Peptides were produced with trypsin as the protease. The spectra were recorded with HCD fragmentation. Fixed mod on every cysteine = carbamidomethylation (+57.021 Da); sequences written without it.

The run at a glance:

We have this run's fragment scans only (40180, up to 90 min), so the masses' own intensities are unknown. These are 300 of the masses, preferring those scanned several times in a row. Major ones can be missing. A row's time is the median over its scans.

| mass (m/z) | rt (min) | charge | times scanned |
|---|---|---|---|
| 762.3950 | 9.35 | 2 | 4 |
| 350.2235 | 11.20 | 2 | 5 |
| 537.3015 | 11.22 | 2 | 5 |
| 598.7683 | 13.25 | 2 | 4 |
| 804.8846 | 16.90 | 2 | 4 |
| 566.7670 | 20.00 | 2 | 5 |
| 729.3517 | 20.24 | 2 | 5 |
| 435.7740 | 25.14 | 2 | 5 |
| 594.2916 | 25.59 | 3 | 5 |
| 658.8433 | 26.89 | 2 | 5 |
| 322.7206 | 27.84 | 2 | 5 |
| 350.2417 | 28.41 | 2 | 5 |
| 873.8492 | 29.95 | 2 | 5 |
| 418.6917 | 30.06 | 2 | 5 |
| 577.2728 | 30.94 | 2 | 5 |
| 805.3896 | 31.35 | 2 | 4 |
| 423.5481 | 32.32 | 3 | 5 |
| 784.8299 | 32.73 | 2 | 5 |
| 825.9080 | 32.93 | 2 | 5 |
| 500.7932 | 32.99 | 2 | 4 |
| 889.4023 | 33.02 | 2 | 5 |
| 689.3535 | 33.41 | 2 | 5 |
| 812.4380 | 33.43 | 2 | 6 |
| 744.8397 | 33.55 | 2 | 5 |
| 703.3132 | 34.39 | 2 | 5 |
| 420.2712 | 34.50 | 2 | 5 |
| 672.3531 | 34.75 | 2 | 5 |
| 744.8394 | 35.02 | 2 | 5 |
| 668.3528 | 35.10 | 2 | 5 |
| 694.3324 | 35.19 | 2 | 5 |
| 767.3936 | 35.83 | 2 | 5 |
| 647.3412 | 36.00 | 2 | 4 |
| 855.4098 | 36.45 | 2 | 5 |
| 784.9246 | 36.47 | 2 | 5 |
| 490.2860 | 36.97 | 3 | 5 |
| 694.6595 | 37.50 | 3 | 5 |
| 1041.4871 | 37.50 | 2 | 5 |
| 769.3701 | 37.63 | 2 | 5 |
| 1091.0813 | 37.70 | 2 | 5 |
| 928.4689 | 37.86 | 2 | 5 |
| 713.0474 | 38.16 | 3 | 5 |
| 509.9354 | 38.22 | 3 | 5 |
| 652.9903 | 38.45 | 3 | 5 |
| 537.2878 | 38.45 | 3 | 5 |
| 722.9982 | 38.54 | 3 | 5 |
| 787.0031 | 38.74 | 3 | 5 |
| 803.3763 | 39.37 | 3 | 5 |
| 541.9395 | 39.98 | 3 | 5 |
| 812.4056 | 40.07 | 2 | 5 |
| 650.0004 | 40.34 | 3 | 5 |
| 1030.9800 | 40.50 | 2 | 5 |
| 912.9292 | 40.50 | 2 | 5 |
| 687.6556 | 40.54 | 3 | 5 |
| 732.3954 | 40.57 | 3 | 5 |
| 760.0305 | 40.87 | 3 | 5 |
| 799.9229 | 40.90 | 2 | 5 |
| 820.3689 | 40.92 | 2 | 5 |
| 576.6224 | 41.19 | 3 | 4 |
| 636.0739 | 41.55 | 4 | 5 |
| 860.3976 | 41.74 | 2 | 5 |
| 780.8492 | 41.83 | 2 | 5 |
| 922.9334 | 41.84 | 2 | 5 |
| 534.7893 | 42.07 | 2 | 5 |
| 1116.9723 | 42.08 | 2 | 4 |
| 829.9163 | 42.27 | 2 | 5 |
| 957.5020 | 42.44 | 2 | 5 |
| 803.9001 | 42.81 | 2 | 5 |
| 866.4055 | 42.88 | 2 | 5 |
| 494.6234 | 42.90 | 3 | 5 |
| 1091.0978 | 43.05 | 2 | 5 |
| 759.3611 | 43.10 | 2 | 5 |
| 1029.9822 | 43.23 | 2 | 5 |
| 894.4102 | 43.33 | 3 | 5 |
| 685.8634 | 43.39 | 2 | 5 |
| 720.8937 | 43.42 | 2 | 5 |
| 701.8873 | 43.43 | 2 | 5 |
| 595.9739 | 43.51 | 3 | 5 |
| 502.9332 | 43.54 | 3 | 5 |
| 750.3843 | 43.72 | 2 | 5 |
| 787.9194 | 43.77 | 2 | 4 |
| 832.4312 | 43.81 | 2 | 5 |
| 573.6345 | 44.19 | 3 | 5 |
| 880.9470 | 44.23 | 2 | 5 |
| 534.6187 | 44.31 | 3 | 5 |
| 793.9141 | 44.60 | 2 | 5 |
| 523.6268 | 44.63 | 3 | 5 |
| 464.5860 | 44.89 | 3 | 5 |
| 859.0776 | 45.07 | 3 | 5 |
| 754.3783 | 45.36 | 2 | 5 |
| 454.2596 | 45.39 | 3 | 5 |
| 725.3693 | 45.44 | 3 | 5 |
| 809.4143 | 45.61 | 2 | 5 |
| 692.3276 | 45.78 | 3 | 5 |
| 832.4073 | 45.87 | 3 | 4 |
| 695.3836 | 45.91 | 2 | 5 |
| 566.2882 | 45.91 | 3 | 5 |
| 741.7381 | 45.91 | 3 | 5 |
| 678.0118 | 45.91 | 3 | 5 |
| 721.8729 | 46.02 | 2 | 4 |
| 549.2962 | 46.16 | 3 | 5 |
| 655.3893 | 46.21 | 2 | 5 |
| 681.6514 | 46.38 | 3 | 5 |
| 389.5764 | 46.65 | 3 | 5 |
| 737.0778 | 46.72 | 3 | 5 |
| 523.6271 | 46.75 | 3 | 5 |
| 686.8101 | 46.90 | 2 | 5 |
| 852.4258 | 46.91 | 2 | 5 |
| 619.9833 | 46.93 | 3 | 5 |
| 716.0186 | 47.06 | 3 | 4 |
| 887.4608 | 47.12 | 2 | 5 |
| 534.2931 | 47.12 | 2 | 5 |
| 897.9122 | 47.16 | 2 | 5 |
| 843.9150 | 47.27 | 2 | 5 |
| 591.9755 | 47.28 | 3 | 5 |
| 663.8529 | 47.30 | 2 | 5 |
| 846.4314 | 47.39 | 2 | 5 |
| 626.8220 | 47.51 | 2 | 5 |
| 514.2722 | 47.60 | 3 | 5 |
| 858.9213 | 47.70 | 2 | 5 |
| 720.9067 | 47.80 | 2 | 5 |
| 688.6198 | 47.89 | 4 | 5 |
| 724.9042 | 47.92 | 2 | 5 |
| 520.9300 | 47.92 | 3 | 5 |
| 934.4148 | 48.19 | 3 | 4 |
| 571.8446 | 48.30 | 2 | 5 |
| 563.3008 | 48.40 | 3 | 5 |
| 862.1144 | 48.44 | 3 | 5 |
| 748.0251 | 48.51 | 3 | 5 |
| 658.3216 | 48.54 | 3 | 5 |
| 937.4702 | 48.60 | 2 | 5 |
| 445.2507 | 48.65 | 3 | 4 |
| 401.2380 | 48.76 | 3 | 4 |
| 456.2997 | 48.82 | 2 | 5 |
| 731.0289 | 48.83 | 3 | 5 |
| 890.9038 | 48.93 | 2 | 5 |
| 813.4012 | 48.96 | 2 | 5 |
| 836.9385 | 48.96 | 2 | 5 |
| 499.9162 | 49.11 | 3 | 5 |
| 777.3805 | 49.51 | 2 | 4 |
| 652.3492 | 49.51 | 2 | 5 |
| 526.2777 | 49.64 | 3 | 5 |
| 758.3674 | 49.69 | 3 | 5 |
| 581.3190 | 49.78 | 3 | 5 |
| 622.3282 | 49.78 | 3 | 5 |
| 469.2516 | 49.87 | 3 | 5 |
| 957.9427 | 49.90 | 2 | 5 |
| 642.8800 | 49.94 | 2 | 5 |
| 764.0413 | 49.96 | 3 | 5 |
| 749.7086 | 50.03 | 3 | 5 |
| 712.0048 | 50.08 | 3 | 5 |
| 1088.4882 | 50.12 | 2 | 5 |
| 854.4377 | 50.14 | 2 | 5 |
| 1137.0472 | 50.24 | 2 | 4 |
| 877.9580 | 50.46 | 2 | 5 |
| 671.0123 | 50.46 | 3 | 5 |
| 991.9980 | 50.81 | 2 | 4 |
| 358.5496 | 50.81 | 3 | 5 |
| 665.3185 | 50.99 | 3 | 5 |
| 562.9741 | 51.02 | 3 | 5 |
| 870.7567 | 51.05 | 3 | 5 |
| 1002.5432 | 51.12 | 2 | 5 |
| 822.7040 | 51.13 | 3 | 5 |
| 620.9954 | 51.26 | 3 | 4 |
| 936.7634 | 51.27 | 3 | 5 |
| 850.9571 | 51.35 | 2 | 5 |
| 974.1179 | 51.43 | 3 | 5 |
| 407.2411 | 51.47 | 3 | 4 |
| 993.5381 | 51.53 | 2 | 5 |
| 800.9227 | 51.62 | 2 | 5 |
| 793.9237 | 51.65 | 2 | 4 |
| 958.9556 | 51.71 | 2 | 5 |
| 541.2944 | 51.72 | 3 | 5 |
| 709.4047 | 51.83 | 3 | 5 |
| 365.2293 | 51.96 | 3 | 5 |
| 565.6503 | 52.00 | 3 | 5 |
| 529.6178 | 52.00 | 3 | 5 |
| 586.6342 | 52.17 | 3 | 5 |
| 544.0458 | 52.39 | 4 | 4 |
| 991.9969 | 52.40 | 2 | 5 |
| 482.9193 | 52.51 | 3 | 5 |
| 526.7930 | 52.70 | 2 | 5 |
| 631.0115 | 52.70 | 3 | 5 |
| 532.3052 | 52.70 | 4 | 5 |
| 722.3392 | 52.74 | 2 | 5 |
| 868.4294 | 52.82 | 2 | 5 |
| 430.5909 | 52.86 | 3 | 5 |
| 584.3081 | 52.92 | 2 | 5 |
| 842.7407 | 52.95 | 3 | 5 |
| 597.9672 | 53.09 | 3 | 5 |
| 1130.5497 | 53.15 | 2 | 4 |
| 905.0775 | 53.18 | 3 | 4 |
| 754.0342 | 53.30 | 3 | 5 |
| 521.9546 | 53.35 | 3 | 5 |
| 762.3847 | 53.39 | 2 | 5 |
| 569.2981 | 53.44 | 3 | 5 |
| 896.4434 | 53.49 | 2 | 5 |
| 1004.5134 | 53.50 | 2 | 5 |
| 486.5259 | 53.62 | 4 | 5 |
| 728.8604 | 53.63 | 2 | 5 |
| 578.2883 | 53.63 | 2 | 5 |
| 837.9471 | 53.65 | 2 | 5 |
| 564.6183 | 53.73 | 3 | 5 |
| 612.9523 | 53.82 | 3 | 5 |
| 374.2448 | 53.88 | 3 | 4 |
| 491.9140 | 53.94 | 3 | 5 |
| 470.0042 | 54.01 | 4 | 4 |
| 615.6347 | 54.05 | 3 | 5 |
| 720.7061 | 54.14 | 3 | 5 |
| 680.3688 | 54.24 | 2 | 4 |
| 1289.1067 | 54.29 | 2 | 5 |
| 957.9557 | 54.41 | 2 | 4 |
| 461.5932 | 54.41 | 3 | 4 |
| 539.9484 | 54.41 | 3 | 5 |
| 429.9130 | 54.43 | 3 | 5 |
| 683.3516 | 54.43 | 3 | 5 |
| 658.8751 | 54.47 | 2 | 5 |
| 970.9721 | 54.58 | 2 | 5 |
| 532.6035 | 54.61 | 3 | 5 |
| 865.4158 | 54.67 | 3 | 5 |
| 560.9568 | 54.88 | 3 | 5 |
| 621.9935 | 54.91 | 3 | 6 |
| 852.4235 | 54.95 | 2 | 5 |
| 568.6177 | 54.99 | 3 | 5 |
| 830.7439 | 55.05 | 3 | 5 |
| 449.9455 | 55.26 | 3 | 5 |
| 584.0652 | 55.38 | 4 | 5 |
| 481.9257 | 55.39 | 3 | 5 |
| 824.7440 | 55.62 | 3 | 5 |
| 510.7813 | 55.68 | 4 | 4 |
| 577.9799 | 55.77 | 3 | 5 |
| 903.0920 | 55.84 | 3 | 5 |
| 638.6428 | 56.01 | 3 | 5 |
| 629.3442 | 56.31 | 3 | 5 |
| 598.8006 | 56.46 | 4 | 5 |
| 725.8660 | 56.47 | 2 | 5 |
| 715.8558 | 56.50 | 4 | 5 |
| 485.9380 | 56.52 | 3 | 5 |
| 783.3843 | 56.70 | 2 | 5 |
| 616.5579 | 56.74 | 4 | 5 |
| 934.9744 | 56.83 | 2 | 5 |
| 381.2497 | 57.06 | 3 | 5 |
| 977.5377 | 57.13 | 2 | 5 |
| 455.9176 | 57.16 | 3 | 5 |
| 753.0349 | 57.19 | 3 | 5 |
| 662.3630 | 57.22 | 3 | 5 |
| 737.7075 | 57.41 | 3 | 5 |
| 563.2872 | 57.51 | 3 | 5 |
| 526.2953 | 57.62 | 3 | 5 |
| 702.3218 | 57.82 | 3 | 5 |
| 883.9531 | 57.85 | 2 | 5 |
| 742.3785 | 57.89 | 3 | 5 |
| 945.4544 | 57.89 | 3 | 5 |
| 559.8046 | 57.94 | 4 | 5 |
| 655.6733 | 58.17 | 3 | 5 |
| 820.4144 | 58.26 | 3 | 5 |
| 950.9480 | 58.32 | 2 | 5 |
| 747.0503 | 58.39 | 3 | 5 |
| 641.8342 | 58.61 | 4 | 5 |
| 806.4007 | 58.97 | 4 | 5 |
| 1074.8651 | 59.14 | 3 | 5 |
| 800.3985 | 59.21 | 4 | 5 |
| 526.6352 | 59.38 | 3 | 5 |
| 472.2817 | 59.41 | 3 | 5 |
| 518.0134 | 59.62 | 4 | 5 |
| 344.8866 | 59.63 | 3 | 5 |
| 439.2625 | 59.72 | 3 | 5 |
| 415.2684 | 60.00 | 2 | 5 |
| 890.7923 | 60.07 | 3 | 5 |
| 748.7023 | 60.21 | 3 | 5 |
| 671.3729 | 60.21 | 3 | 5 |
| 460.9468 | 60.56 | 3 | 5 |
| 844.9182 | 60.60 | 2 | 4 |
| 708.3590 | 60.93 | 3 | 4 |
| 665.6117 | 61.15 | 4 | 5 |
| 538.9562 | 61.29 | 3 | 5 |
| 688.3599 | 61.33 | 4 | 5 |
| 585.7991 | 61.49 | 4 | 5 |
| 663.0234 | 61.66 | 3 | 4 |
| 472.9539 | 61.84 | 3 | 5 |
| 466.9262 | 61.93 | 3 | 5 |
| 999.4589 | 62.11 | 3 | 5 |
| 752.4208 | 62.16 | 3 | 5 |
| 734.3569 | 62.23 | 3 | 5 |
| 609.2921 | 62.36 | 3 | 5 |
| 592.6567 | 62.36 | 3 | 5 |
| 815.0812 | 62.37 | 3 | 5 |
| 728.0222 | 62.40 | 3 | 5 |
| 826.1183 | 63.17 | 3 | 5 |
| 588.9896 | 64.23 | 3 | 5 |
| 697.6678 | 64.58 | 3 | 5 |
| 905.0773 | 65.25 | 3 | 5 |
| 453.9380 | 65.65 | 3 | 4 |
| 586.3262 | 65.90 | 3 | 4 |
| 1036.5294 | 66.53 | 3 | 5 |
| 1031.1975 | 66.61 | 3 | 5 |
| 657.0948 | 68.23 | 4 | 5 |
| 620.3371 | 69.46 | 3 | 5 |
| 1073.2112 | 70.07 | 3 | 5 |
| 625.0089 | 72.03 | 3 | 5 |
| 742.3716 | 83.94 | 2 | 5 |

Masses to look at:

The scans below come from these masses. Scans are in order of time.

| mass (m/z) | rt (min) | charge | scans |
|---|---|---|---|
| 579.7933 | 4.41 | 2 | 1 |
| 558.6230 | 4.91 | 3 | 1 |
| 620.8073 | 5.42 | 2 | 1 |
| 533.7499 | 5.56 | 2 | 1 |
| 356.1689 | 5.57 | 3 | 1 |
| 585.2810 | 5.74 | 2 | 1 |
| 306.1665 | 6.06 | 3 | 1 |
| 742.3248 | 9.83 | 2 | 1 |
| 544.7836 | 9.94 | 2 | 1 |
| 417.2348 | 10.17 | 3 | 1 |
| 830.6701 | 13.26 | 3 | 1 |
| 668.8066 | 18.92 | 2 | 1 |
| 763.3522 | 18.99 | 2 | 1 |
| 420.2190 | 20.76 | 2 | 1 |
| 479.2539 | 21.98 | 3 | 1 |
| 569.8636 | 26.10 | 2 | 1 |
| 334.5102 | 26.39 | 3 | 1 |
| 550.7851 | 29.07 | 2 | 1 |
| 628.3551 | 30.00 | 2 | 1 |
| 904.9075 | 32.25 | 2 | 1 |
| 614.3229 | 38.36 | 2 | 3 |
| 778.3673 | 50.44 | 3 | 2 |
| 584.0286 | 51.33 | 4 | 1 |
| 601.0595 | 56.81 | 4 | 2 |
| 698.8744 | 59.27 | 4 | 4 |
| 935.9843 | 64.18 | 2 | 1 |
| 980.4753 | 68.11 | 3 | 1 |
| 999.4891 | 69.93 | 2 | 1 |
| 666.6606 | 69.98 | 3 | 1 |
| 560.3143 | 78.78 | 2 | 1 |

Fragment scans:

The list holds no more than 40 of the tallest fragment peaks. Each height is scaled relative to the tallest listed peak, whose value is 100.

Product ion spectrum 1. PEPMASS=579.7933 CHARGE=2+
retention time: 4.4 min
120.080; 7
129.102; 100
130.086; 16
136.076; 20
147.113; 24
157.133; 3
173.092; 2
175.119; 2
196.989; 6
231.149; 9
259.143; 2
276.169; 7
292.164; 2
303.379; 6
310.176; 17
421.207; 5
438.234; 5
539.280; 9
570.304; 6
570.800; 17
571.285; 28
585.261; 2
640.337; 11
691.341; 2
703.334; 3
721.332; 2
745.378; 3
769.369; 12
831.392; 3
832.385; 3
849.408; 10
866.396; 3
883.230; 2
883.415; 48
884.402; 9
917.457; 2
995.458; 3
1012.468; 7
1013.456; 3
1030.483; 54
Annotation:
y1-H2O: 129.102
y8: 1030.483
y7: 883.415
prec-NH3++: 571.285
y1: 147.113
imm(Y): 136.076
y2: 310.176
y1-NH3: 130.086
y6: 769.369
y5: 640.337
b7: 849.408
y4: 539.280
b2: 276.169
imm(F): 120.080
b8: 1012.468
y3: 438.234
y3-NH3: 421.207
y7-NH3: 866.396
y8-NH3: 1013.456
b7-NH3: 832.385
b6-H2O: 703.334
b8-NH3: 995.458
b7-H2O: 831.392
b2-NH3: 259.143
y2-H2O: 292.164
ID: KFNETTQYK, 0.99

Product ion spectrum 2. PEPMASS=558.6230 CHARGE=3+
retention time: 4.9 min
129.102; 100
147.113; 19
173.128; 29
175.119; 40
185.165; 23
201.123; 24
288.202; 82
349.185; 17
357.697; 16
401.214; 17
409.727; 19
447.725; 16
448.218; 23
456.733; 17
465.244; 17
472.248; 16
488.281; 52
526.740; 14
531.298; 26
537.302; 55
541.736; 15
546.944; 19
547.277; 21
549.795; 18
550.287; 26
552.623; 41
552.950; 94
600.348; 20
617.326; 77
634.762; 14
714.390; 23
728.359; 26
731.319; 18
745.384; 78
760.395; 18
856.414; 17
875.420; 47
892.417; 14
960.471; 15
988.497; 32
Annotation:
prec-NH3+++: 552.950
y2: 288.202
y6: 745.384
y5: 617.326
y4: 488.281
prec-H2O+++: 552.623
y1: 175.119
a2: 173.128
y6-NH3: 728.359
b2: 201.123
b6: 714.390
b5: 600.348
b8++: 465.244
b7++: 401.214
b6-NH3++: 349.185
y7-NH3: 856.414
b8-NH3++: 456.733
b6++: 357.697
b4: 472.248
y8: 960.471
ID: SLRDKNSQQEAELR, 0.99

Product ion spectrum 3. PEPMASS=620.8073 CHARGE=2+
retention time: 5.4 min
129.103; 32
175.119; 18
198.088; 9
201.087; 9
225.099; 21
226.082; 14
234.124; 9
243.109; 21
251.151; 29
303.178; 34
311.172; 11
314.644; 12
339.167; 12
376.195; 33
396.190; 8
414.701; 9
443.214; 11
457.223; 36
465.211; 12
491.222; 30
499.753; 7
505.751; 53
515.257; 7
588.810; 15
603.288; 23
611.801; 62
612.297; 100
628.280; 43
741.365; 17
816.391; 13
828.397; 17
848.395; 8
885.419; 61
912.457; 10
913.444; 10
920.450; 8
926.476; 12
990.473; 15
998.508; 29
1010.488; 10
Annotation:
prec-NH3++: 612.297
prec-H2O++: 611.801
y2: 303.178
b2: 251.151
y1: 175.119
y8: 990.473
prec-CH4SO++: 588.810
y8-CH4SO: 926.476
y4: 515.257
ID: LHTQM[Oxidation]VPDQR, 0.55

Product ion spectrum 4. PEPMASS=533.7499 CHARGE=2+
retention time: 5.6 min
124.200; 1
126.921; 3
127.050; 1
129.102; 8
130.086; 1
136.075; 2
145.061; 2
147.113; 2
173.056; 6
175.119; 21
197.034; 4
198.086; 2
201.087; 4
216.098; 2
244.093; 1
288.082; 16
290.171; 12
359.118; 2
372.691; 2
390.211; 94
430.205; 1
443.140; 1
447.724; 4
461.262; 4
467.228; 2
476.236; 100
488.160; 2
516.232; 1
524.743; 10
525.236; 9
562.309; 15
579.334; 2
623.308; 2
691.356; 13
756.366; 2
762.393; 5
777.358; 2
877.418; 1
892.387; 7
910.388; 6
Annotation:
y8++: 476.236
y6++: 390.211
y1: 175.119
b3: 288.082
y4-NH3: 562.309
y5-NH3: 691.356
y4++: 290.171
prec-H2O++: 524.743
prec-NH3++: 525.236
b8: 892.387
b2: 173.056
y6-NH3: 762.393
y3-NH3: 461.262
int(AE): 201.087
y7++: 447.724
y8-H2O++: 467.228
y4: 579.334
a2: 145.061
b4: 359.118
b5: 488.160
y7-NH3: 877.418
int(GDA): 244.093
ID: DGDAETFRR, 0.99

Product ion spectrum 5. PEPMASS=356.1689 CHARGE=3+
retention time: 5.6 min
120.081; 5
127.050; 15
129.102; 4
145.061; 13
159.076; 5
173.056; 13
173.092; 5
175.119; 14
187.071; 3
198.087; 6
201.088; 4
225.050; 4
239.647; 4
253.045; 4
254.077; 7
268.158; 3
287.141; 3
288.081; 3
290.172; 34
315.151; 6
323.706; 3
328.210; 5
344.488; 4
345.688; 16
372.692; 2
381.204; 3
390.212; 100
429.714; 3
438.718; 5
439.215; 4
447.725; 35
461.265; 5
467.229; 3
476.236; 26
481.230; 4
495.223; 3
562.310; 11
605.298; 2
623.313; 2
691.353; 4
Same neutral mass as scan 4, in a different charge state and at about the same time. The peaks in common include that scan's b2, b3, y1, y4++, y6++, y7++ and y8++.
Annotation:
y6++: 390.212
y7++: 447.725
y4++: 290.172
y8++: 476.236
y5-H2O++: 345.688
y1: 175.119
a2: 145.061
b2: 173.056
y4-NH3: 562.310
imm(F): 120.081
int(DA-CO): 159.076
y3-NH3: 461.265
int(AE-CO): 173.092
y7-H2O++: 438.718
y5-NH3: 691.353
int(AE): 201.088
y7-NH3++: 439.215
y3++: 239.647
int(DA): 187.071
y6-H2O++: 381.204
y8-H2O++: 467.229
b3: 288.081
ID: DGDAETFRR, 0.99

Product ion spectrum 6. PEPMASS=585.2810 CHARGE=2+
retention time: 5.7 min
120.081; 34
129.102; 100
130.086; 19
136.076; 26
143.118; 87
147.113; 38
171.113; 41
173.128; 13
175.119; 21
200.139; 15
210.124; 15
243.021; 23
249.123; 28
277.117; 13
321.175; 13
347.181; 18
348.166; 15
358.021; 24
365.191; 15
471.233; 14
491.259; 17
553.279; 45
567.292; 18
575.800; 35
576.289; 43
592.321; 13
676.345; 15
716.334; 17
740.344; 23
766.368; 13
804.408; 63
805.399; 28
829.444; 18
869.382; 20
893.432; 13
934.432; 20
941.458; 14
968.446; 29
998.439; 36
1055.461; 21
Annotation:
y1-H2O: 129.102
prec-CH4SO++: 553.279
y1: 147.113
imm(F): 120.081
a2: 249.123
y1-NH3: 130.086
y7-CH4SO: 829.444
b2: 277.117
y7: 893.432
ID: FEDM[Oxidation]KENLK, 0.90

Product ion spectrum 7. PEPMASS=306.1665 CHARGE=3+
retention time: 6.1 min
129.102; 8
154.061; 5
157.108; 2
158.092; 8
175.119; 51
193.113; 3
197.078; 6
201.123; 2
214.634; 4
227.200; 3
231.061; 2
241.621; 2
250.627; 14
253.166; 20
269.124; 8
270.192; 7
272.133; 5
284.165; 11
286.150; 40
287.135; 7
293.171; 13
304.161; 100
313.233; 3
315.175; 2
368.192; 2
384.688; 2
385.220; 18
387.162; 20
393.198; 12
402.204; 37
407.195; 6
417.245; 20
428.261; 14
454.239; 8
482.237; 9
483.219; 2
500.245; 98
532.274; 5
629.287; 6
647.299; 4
Annotation: none
ID: none found

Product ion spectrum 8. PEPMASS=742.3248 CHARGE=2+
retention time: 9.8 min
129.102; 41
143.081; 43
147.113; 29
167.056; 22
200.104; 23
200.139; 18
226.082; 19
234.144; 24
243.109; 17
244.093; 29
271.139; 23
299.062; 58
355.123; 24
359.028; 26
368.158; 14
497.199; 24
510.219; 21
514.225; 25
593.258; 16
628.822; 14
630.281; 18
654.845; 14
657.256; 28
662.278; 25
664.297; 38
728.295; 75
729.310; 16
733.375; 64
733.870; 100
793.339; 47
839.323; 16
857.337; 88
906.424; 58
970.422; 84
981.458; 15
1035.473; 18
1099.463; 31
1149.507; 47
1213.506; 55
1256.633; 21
Annotation:
y7: 857.337
y8: 970.422
y6: 728.295
y8-CH4SO: 906.424
y10: 1213.506
y7-CH4SO: 793.339
y10-CH4SO: 1149.507
b2: 143.081
y1-H2O: 129.102
y6-CH4SO: 664.297
y9: 1099.463
y1: 147.113
int(NE): 244.093
y5: 657.256
b5: 514.225
y11-H2O++: 662.278
b5-NH3: 497.199
y2: 234.144
b3: 271.139
int(AQ): 200.104
y4: 510.219
int(NE-H2O): 226.082
int(QN): 243.109
y5-CH4SO: 593.258
y7-H2O: 839.323
b4-NH3: 368.158
ID: AAQNELEAM[Oxidation]M[Oxidation]ESK, 0.99

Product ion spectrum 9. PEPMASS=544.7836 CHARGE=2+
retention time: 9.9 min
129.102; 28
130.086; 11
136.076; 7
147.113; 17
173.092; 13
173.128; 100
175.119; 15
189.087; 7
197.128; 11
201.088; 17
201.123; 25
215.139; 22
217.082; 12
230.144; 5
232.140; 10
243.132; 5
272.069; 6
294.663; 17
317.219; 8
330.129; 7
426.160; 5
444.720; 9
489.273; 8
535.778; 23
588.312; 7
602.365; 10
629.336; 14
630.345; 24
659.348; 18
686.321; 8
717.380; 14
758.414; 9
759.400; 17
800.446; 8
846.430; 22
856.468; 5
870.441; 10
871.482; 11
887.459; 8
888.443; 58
Annotation:
a2: 173.128
y8: 888.443
y1-H2O: 129.102
b2: 201.123
prec-H2O++: 535.778
int(IE-CO): 215.139
y7: 759.400
y1: 147.113
y1-NH3: 130.086
y8-H2O: 870.441
y8++: 444.720
y3: 317.219
int(IE): 243.132
ID: SIEENAQAVK, 0.99

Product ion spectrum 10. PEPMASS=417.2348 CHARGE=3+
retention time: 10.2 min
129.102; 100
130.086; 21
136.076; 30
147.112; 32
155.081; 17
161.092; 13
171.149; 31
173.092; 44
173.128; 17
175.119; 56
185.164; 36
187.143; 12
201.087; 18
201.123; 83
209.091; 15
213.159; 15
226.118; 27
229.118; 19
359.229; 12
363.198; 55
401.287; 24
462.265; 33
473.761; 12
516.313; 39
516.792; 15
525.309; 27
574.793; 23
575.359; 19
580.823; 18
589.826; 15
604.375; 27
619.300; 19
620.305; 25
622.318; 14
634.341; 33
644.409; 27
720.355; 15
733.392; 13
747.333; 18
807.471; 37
Annotation:
y1: 175.119
a2: 173.092
y4: 516.313
y6: 807.471
imm(Y): 136.076
y5: 644.409
y8++: 525.309
y3: 401.287
y9-H2O++: 580.823
b2: 201.087
y9++: 589.826
y8-NH3++: 516.792
ID: AENKYKDLIR, 0.99

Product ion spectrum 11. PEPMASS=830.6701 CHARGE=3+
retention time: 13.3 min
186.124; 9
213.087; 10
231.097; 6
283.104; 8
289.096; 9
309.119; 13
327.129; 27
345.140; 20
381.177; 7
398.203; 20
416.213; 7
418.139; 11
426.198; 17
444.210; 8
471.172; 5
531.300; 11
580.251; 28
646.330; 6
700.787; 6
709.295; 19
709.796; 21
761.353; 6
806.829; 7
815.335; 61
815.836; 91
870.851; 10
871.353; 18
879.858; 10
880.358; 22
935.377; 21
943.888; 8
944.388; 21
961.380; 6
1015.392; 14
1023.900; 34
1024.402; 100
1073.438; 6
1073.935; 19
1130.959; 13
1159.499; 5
Annotation:
y14++ isotope: 815.836
y14++: 815.335
y17++: 1023.900
y10++: 580.251
b3-H2O: 327.129
y16-NH3++: 935.377
y12++ isotope: 709.796
b3: 345.140
y12++: 709.295
y15-NH3++: 871.353
b4-H2O: 426.198
y17-NH3++: 1015.392
int(CQE): 418.139
y4: 531.300
b2-H2O: 213.087
y15-H2O++: 870.851
y15++: 879.858
int(CQ): 289.096
y16++: 943.888
b4: 444.210
a4: 416.213
y14-NH3++: 806.829
y6++: 381.177
b2: 231.097
y5: 646.330
y12-NH3++: 700.787
y6: 761.353
int(EPDE): 471.172
y10: 1159.499
ID: ETNVCQEPDEEPGEDDDERAR, 0.99

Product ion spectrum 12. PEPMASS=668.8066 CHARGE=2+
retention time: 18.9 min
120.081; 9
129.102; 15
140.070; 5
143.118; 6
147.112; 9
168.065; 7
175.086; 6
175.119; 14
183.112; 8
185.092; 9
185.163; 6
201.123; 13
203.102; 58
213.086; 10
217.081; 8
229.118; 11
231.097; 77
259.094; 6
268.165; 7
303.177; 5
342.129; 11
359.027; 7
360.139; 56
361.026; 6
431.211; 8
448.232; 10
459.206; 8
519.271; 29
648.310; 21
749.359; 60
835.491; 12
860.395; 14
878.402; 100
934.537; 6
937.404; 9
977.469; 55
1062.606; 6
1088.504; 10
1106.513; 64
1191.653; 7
Annotation:
y7: 878.402
b2: 231.097
y9: 1106.513
y6: 749.359
a2: 203.102
b3: 360.139
y8: 977.469
y4: 519.271
y5: 648.310
y7-H2O: 860.395
y1: 175.119
int(EV-CO): 201.123
b3-H2O: 342.129
int(EV): 229.118
y3: 448.232
y9-H2O: 1088.504
b2-H2O: 213.086
a4: 431.211
b4: 459.206
int(EE): 259.094
ID: TEEVETEACLR, 0.99

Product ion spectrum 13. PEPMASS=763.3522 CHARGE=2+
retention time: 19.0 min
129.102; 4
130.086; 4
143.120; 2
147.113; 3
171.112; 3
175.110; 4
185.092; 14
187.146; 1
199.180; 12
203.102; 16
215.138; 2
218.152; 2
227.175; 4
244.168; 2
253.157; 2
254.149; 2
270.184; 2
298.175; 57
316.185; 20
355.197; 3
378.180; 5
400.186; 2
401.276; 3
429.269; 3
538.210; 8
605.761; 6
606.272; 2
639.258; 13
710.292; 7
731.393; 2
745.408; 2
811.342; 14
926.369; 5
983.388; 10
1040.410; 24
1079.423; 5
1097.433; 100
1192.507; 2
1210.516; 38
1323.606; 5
Annotation:
y11: 1097.433
b3-H2O: 298.175
y12: 1210.516
y10: 1040.410
b3: 316.185
b2: 203.102
y7: 811.342
b2-H2O: 185.092
y5: 639.258
int(II-CO): 199.180
y9: 983.388
y4: 538.210
y6: 710.292
y12++: 605.761
y3: 378.180
y11-H2O: 1079.423
y8: 926.369
y13: 1323.606
int(II): 227.175
a2: 175.110
y1-NH3: 130.086
y1-H2O: 129.102
a4: 401.276
b4: 429.269
y1: 147.113
int(IG): 171.112
int(TI): 215.138
y12-H2O: 1192.507
y2: 218.152
ID: TTIIGGGDTATCCAK, 0.99

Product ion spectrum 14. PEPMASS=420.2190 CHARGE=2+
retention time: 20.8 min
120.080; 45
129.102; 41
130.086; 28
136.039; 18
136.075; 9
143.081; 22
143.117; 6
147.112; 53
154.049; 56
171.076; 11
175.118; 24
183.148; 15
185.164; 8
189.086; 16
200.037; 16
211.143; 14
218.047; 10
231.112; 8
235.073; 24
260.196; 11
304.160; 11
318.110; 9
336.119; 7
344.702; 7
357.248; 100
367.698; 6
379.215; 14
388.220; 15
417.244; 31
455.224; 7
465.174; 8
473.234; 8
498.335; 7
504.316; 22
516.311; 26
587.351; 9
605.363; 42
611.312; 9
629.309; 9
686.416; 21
Annotation:
y3: 357.248
y1: 147.112
imm(F): 120.080
y5: 605.363
y1-H2O: 129.102
y1-NH3: 130.086
b2: 235.073
y4: 504.316
int(PL-CO): 183.148
prec-CH4SO++: 388.220
int(PL): 211.143
b2-CH4SO: 171.076
y2: 260.196
y5-H2O: 587.351
b3-H2O: 318.110
b4-H2O: 465.174
b3: 336.119
y6-H2O++: 367.698
ID: SM[Oxidation]TFPLK, 0.99

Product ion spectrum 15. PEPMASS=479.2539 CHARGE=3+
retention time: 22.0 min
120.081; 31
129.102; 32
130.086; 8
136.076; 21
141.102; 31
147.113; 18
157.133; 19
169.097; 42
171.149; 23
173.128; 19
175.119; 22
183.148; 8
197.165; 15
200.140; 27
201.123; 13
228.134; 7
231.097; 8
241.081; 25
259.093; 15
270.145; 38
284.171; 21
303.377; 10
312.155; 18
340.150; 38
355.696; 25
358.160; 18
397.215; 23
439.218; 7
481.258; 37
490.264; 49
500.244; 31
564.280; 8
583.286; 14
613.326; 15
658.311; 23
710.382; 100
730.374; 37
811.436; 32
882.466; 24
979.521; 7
Annotation:
y6: 710.382
y9++: 490.264
int(PA): 169.097
int(PAT): 270.145
b3-H2O: 340.150
y9-H2O++: 481.258
y7: 811.436
y1-H2O: 129.102
y4: 500.244
int(PA-CO): 141.102
y6++: 355.696
b2-H2O: 241.081
y8: 882.466
y7-H2O++: 397.215
y2: 284.171
int(IS-CO): 173.128
y1: 147.113
b3: 358.160
y5: 613.326
b2: 259.093
int(IS): 201.123
y1-NH3: 130.086
a2: 231.097
int(PISEH): 564.280
b4-H2O: 439.218
y9: 979.521
ID: EEVVPATPISEHK, 0.99

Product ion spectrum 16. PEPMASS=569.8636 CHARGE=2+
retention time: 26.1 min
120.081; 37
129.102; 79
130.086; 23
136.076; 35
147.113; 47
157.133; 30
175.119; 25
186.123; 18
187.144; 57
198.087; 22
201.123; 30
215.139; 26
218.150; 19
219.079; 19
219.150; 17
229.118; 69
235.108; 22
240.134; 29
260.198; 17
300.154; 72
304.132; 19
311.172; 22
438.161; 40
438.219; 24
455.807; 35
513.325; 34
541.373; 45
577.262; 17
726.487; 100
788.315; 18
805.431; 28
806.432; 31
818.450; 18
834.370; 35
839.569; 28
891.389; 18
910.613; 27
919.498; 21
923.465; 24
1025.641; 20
Annotation:
y7: 726.487
y1-H2O: 129.102
b3: 300.154
b2: 229.118
y1: 147.113
y5: 541.373
y9++: 455.807
y10++: 513.325
a2: 201.123
y8: 839.569
y9: 910.613
y1-NH3: 130.086
y10: 1025.641
y2: 218.150
int(GK): 186.123
ID: IDAIGKPILAK, 0.99

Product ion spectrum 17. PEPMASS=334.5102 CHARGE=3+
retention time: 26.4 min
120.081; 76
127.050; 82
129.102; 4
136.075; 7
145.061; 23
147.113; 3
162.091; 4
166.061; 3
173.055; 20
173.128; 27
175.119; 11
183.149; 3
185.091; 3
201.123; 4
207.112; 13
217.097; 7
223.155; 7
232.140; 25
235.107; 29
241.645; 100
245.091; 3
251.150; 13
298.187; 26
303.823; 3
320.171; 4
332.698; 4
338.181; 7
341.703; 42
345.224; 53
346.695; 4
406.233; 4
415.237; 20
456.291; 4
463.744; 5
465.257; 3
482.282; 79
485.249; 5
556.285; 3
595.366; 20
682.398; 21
Annotation:
y4++: 241.645
y4: 482.282
imm(F): 120.081
y3: 345.224
y6++: 341.703
int(FS): 235.107
int(SI-CO): 173.128
y5++: 298.187
y2: 232.140
a2: 145.061
y6: 682.398
b2: 173.055
y7++: 415.237
y5: 595.366
int(FS-CO): 207.112
int(IH): 251.150
y1: 175.119
int(IH-CO): 223.155
int(SIH): 338.181
int(FS-H2O): 217.097
y8-H2O++: 463.744
int(FSIH): 485.249
int(SI): 201.123
int(SIH-H2O): 320.171
y6-H2O++: 332.698
y7-H2O++: 406.233
y4-NH3: 465.257
ID: GDFSIHIGR, 0.99

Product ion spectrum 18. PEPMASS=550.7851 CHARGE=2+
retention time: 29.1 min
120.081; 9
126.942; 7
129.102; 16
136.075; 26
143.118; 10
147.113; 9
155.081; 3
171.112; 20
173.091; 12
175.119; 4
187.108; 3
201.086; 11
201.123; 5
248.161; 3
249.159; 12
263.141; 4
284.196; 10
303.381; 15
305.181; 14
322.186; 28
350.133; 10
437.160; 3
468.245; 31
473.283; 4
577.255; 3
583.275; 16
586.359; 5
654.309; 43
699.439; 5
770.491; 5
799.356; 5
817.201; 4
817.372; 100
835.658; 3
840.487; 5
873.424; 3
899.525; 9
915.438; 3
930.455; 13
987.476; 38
Annotation:
y7: 817.372
y6: 654.309
y9: 987.476
y4: 468.245
imm(Y): 136.075
b2: 171.112
y5: 583.275
y1-H2O: 129.102
y3: 305.181
y8: 930.455
b3: 284.196
a2: 143.118
int(YAD): 350.133
y1: 147.113
y7-H2O: 799.356
y2: 248.161
ID: LGIYADYGTK, 0.99

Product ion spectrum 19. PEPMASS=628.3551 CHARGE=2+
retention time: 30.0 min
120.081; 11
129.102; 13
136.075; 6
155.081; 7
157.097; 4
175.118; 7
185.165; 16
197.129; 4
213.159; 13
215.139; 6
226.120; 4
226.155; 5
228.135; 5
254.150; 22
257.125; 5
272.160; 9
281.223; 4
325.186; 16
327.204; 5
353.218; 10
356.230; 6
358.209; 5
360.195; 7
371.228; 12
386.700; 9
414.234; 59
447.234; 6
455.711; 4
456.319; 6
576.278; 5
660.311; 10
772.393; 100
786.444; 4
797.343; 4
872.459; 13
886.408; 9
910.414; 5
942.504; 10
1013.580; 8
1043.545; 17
Annotation:
y7: 772.393
int(LTG-H2O): 254.150
y10: 1043.545
a2: 185.165
b2: 213.159
b4: 371.228
b4-H2O: 353.218
y9: 942.504
int(LTG): 272.160
y7++: 386.700
y3: 360.195
y1: 175.118
int(LT): 215.139
y4: 447.234
y5: 576.278
int(PV): 197.129
ID: VLTGIPVESGQR, 0.99

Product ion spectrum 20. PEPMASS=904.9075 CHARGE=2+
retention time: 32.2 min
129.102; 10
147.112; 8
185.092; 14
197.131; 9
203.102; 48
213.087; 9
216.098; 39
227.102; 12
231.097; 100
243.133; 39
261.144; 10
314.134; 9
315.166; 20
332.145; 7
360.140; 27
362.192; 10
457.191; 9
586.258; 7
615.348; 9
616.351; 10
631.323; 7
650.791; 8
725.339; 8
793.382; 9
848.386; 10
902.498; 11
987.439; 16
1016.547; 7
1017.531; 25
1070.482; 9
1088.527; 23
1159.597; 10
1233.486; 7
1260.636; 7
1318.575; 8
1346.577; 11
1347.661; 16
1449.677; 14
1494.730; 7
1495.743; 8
Annotation:
b2: 231.097
a2: 203.102
y2-H2O: 243.133
b3: 360.140
y12: 1449.677
int(EP): 227.102
b11: 1346.577
y3: 362.192
y2: 261.144
b2-H2O: 213.087
b4: 457.191
y12++: 725.339
a11: 1318.575
b10: 1233.486
a3: 332.145
ID: TEEPETEKCELTTEL, 0.99

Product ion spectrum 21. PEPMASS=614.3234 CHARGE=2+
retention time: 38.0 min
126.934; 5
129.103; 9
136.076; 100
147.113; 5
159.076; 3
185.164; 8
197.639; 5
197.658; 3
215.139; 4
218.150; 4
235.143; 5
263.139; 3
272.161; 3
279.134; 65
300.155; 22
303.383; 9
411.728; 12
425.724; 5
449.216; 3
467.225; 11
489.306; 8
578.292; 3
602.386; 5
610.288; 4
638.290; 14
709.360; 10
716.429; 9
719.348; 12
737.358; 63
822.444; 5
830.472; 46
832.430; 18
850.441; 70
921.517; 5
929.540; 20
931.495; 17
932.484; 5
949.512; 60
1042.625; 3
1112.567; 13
Annotation: none
ID: unassigned
A peptide near this m/z would explain some peaks: ADLVNNLGTIAK (2+), giving y1 147.113, y2 218.150, b3 300.155, y5 489.306, y6 602.386, y7 716.429, y8 830.472, y9 929.540, y10 1042.625

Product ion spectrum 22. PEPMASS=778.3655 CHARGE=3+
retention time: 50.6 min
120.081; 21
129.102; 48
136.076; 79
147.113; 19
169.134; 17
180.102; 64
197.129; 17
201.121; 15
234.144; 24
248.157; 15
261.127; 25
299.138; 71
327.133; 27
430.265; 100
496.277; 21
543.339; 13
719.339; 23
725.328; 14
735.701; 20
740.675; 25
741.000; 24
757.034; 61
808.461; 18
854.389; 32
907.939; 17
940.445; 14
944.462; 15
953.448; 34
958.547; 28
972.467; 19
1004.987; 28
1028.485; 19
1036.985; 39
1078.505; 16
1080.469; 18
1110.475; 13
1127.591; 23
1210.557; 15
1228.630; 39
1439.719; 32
Annotation:
prec-CH4SO+++: 757.034
y1-H2O: 129.102
y17++: 1036.985
y7: 854.389
y17-CH4SO++: 1004.987
y18+++: 740.675
b2: 261.127
y4: 496.277
imm(F): 120.081
y1: 147.113
y16++: 972.467
b2-CH4SO: 197.129
y15++: 907.939
ID: IM[Oxidation]EETM[Oxidation]KEVEKVENDFTTK, 0.90

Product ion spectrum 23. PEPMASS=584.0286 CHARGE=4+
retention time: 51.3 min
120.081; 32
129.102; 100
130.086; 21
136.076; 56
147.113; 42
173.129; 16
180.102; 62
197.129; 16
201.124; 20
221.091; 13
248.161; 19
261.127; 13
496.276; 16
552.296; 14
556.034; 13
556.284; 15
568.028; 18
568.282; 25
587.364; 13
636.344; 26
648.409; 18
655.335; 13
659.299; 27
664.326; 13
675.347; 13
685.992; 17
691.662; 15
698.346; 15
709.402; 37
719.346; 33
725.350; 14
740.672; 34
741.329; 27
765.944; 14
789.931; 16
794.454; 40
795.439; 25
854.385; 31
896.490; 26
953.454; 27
Same neutral mass as scan 22, in a different charge state. The peaks in common include scan 22's b2, y1, y4, y7 and y18+++.
Annotation:
y1-H2O: 129.102
y1: 147.113
y18+++: 740.672
imm(F): 120.081
y7: 854.385
y8: 953.454
prec-CH4SO++++ isotope: 568.282
y1-NH3: 130.086
y2: 248.161
prec-CH4SO++++: 568.028
y4: 496.276
b2-CH4SO: 197.129
y17+++: 691.662
y6: 725.350
y11++: 655.335
b2: 261.127
ID: IM[Oxidation]EETM[Oxidation]KEVEKVENDFTTK, 0.99

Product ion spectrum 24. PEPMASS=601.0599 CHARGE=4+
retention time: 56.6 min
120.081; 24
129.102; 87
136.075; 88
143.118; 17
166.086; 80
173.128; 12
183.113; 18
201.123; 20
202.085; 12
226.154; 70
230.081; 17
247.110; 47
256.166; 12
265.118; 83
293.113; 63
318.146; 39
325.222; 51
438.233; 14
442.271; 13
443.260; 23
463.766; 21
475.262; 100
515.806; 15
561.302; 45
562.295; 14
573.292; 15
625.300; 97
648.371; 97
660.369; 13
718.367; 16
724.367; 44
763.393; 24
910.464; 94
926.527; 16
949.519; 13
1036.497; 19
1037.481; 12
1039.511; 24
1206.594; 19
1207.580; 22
Annotation:
y8++: 475.262
y5: 625.300
imm(Y): 136.075
y1-H2O: 129.102
int(PKV): 325.222
b2: 247.110
y5-CH4SO: 561.302
y6: 724.367
b3: 318.146
y8-CH4SO++: 443.260
b2-CH4SO: 183.113
y6-CH4SO: 660.369
y8: 949.519
ID: VM[Oxidation]AVYNSVKDITDPKVPAYM[Oxidation]K, 0.90
Further peaks fit a co-eluting peptide: YEFDPLGFSK (2+), giving b2 293.113, y4 438.233, y6 648.371, y7 763.393, y8 910.464, y9 1039.511

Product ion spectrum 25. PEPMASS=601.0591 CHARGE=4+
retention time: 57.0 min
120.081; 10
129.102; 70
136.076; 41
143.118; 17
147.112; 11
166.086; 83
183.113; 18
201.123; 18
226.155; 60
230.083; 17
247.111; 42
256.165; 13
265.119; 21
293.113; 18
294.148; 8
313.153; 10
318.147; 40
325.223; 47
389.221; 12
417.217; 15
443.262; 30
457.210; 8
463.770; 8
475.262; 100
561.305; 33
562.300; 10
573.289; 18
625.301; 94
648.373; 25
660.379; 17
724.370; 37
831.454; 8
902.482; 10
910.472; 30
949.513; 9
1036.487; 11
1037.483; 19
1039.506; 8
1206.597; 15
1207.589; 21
The same precursor as scan 24 and at about the same time. The peaks in common include that scan's b2, b3, y5, y6, y8 and y8++.
Annotation:
y8++: 475.262
y5: 625.301
y1-H2O: 129.102
int(PKV): 325.223
b2: 247.111
imm(Y): 136.076
b3: 318.147
y6: 724.370
y5-CH4SO: 561.305
y8-CH4SO++: 443.262
b2-CH4SO: 183.113
b4: 417.217
a4: 389.221
y1: 147.112
y5++: 313.153
y8: 949.513
y2: 294.148
y3: 457.210
ID: VM[Oxidation]AVYNSVKDITDPKVPAYM[Oxidation]K, 0.90

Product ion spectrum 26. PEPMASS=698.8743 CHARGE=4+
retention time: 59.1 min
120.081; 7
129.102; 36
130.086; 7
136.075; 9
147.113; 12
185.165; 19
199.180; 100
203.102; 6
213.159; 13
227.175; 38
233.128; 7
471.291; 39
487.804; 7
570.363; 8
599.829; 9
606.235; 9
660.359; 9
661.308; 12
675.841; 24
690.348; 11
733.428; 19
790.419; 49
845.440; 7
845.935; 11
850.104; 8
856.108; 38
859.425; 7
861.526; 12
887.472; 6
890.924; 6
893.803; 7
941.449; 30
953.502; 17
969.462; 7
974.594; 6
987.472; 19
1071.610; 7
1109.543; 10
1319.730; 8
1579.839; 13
Annotation: none
ID: none found

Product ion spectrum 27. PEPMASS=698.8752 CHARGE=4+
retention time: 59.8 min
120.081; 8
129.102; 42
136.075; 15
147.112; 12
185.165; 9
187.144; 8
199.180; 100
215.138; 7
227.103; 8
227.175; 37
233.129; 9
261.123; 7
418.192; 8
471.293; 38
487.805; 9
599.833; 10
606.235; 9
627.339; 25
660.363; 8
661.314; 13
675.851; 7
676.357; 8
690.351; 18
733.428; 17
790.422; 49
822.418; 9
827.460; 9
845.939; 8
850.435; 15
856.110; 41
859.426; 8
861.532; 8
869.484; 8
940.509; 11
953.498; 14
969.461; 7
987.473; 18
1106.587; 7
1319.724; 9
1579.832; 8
Annotation: none
ID: no confident match

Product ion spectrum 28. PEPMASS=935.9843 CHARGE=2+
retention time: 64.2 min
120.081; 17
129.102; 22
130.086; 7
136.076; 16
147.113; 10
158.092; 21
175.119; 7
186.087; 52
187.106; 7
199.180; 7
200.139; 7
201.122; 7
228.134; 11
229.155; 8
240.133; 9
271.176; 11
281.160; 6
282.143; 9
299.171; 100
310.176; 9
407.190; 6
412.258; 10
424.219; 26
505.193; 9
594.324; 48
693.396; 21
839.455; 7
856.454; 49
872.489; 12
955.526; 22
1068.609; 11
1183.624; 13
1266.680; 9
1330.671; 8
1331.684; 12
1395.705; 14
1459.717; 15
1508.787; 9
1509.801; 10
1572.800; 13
Annotation:
b3: 299.171
b2: 186.087
y7: 856.454
y5: 594.324
y3: 424.219
y1-H2O: 129.102
y8: 955.526
y6: 693.396
a2: 158.092
imm(Y): 136.076
y12: 1459.717
y10: 1183.624
y13: 1572.800
y11 isotope: 1331.684
y9: 1068.609
a3: 271.176
int(IN): 228.134
b4: 412.258
y1: 147.113
y2: 310.176
b3-NH3: 282.143
int(IEM[Oxidation]D): 505.193
y11-CH4SO: 1266.680
y11: 1330.671
int(IN-CO): 200.139
y1-NH3: 130.086
y3-NH3: 407.190
b3-H2O: 281.160
ID: NAIIEM[Oxidation]DLVYVGINYK, 0.99

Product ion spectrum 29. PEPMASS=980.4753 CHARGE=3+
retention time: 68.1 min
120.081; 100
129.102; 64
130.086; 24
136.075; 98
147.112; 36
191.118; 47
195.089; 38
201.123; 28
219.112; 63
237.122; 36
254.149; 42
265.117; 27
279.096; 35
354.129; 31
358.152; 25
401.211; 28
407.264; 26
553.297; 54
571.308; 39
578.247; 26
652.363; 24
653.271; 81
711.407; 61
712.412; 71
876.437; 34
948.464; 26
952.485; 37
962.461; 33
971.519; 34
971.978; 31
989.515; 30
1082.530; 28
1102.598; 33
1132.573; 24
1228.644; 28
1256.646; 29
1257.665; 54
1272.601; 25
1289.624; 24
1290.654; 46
Annotation: none
ID: no confident match

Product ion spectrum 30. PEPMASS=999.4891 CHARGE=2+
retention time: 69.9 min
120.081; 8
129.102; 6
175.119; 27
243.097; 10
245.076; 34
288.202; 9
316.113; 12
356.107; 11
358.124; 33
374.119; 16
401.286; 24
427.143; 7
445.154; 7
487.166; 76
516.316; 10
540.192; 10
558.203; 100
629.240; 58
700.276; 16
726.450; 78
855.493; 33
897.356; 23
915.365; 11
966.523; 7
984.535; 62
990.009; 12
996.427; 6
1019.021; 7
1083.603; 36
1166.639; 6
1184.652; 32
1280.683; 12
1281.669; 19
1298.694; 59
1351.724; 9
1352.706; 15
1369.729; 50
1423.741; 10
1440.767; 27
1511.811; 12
Annotation:
b5: 558.203
y6: 726.450
b4: 487.166
y8: 984.535
y11: 1298.694
b6: 629.240
y12: 1369.729
y9: 1083.603
int(ED): 245.076
y7: 855.493
b3: 358.124
y10: 1184.652
y13: 1440.767
y1: 175.119
y3: 401.286
b9-H2O: 897.356
y11-NH3: 1281.669
b7: 700.276
int(EDE): 374.119
y12-NH3: 1352.706
int(DEA): 316.113
y11-H2O: 1280.683
y14: 1511.811
b9: 915.365
int(EDE-H2O): 356.107
b2: 243.097
b5-H2O: 540.192
y13-NH3: 1423.741
y4: 516.316
y2: 288.202
y12-H2O: 1351.724
y8-H2O: 966.523
int(EDEA): 445.154
y10-H2O: 1166.639
b10-H2O: 996.427
ID: [Acetyl]-AEDEAAANTVEEPLDLIR, 0.99

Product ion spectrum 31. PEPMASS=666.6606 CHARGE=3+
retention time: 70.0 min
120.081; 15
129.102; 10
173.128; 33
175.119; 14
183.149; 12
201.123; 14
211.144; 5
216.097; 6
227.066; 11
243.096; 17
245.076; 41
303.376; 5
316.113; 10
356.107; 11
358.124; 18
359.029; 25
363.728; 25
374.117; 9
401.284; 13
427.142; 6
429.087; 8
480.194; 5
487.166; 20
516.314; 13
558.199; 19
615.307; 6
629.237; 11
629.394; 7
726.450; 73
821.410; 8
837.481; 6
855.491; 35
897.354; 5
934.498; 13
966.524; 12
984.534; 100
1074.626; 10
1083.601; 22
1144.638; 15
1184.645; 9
Same neutral mass as scan 30, at another charge and at about the same time. The peaks in common include that scan's y1, y3, y4, y6, y7, y8, y9 and y10.
Annotation:
y8: 984.534
y6: 726.450
int(ED): 245.076
y7: 855.491
int(TV-CO): 173.128
y6++: 363.728
y9: 1083.601
b4: 487.166
b5: 558.199
b3: 358.124
b2: 243.096
int(TV): 201.123
y1: 175.119
y3: 401.284
y4: 516.314
int(PL-CO): 183.149
y8-H2O: 966.524
b6: 629.237
int(EDE-H2O): 356.107
int(ED-H2O): 227.066
int(DEA): 316.113
y10: 1184.645
int(EDE): 374.117
y5: 629.394
int(NT): 216.097
y7-H2O: 837.481
b9-H2O: 897.354
int(PL): 211.144
ID: [Acetyl]-AEDEAAANTVEEPLDLIR, 0.99
Further peaks fit a co-eluting peptide: AGGSASALLQPLLDNQIGFK (3+), giving b8 615.307, y7 821.410, y8 934.498, y10 1144.638

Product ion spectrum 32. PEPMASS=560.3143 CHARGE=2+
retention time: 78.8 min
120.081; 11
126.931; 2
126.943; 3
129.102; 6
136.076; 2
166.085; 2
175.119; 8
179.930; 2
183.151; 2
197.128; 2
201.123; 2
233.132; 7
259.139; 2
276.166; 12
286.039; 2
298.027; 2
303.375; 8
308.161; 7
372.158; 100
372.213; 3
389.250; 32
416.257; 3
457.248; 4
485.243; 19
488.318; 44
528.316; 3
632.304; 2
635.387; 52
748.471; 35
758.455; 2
Annotation:
b3: 372.158
y5: 635.387
y4: 488.318
y6: 748.471
y3: 389.250
b4: 485.243
y2: 276.166
imm(F): 120.081
y1: 175.119
b3-CH4SO: 308.161
a4: 457.248
prec-CH4SO++: 528.316
a2: 197.128
y2-NH3: 259.139
ID: [Gln->pyro-Glu]-QIM[Oxidation]LFVLTR, 0.99

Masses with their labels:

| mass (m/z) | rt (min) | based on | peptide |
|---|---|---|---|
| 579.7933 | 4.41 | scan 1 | KFNETTQYK |
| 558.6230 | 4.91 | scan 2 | SLRDKNSQQEAELR |
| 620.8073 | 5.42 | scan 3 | LHTQM[Oxidation]VPDQR (uncertain) |
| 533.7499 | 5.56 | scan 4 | DGDAETFRR |
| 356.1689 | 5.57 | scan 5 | DGDAETFRR |
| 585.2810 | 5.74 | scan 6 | FEDM[Oxidation]KENLK |
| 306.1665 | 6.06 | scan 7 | unlabelled |
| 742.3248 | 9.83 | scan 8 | AAQNELEAM[Oxidation]M[Oxidation]ESK |
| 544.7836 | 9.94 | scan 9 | SIEENAQAVK |
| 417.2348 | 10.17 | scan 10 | AENKYKDLIR |
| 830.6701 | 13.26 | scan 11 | ETNVCQEPDEEPGEDDDERAR |
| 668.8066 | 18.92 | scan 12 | TEEVETEACLR |
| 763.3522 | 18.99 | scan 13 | TTIIGGGDTATCCAK |
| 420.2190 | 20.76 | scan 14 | SM[Oxidation]TFPLK |
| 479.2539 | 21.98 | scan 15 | EEVVPATPISEHK |
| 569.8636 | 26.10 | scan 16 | IDAIGKPILAK |
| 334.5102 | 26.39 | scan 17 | GDFSIHIGR |
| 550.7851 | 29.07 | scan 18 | LGIYADYGTK |
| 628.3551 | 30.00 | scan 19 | VLTGIPVESGQR |
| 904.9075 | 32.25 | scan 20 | TEEPETEKCELTTEL |
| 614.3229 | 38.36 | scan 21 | unlabelled |
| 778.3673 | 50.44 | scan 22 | IM[Oxidation]EETM[Oxidation]KEVEKVENDFTTK |
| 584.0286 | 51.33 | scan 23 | IM[Oxidation]EETM[Oxidation]KEVEKVENDFTTK |
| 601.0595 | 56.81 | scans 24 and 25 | VM[Oxidation]AVYNSVKDITDPKVPAYM[Oxidation]K |
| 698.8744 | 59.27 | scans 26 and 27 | unlabelled |
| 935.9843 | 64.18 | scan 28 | NAIIEM[Oxidation]DLVYVGINYK |
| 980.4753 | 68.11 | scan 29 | unlabelled |
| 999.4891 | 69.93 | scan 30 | [Acetyl]-AEDEAAANTVEEPLDLIR |
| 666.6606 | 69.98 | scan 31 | [Acetyl]-AEDEAAANTVEEPLDLIR |
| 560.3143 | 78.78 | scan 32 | [Gln->pyro-Glu]-QIM[Oxidation]LFVLTR |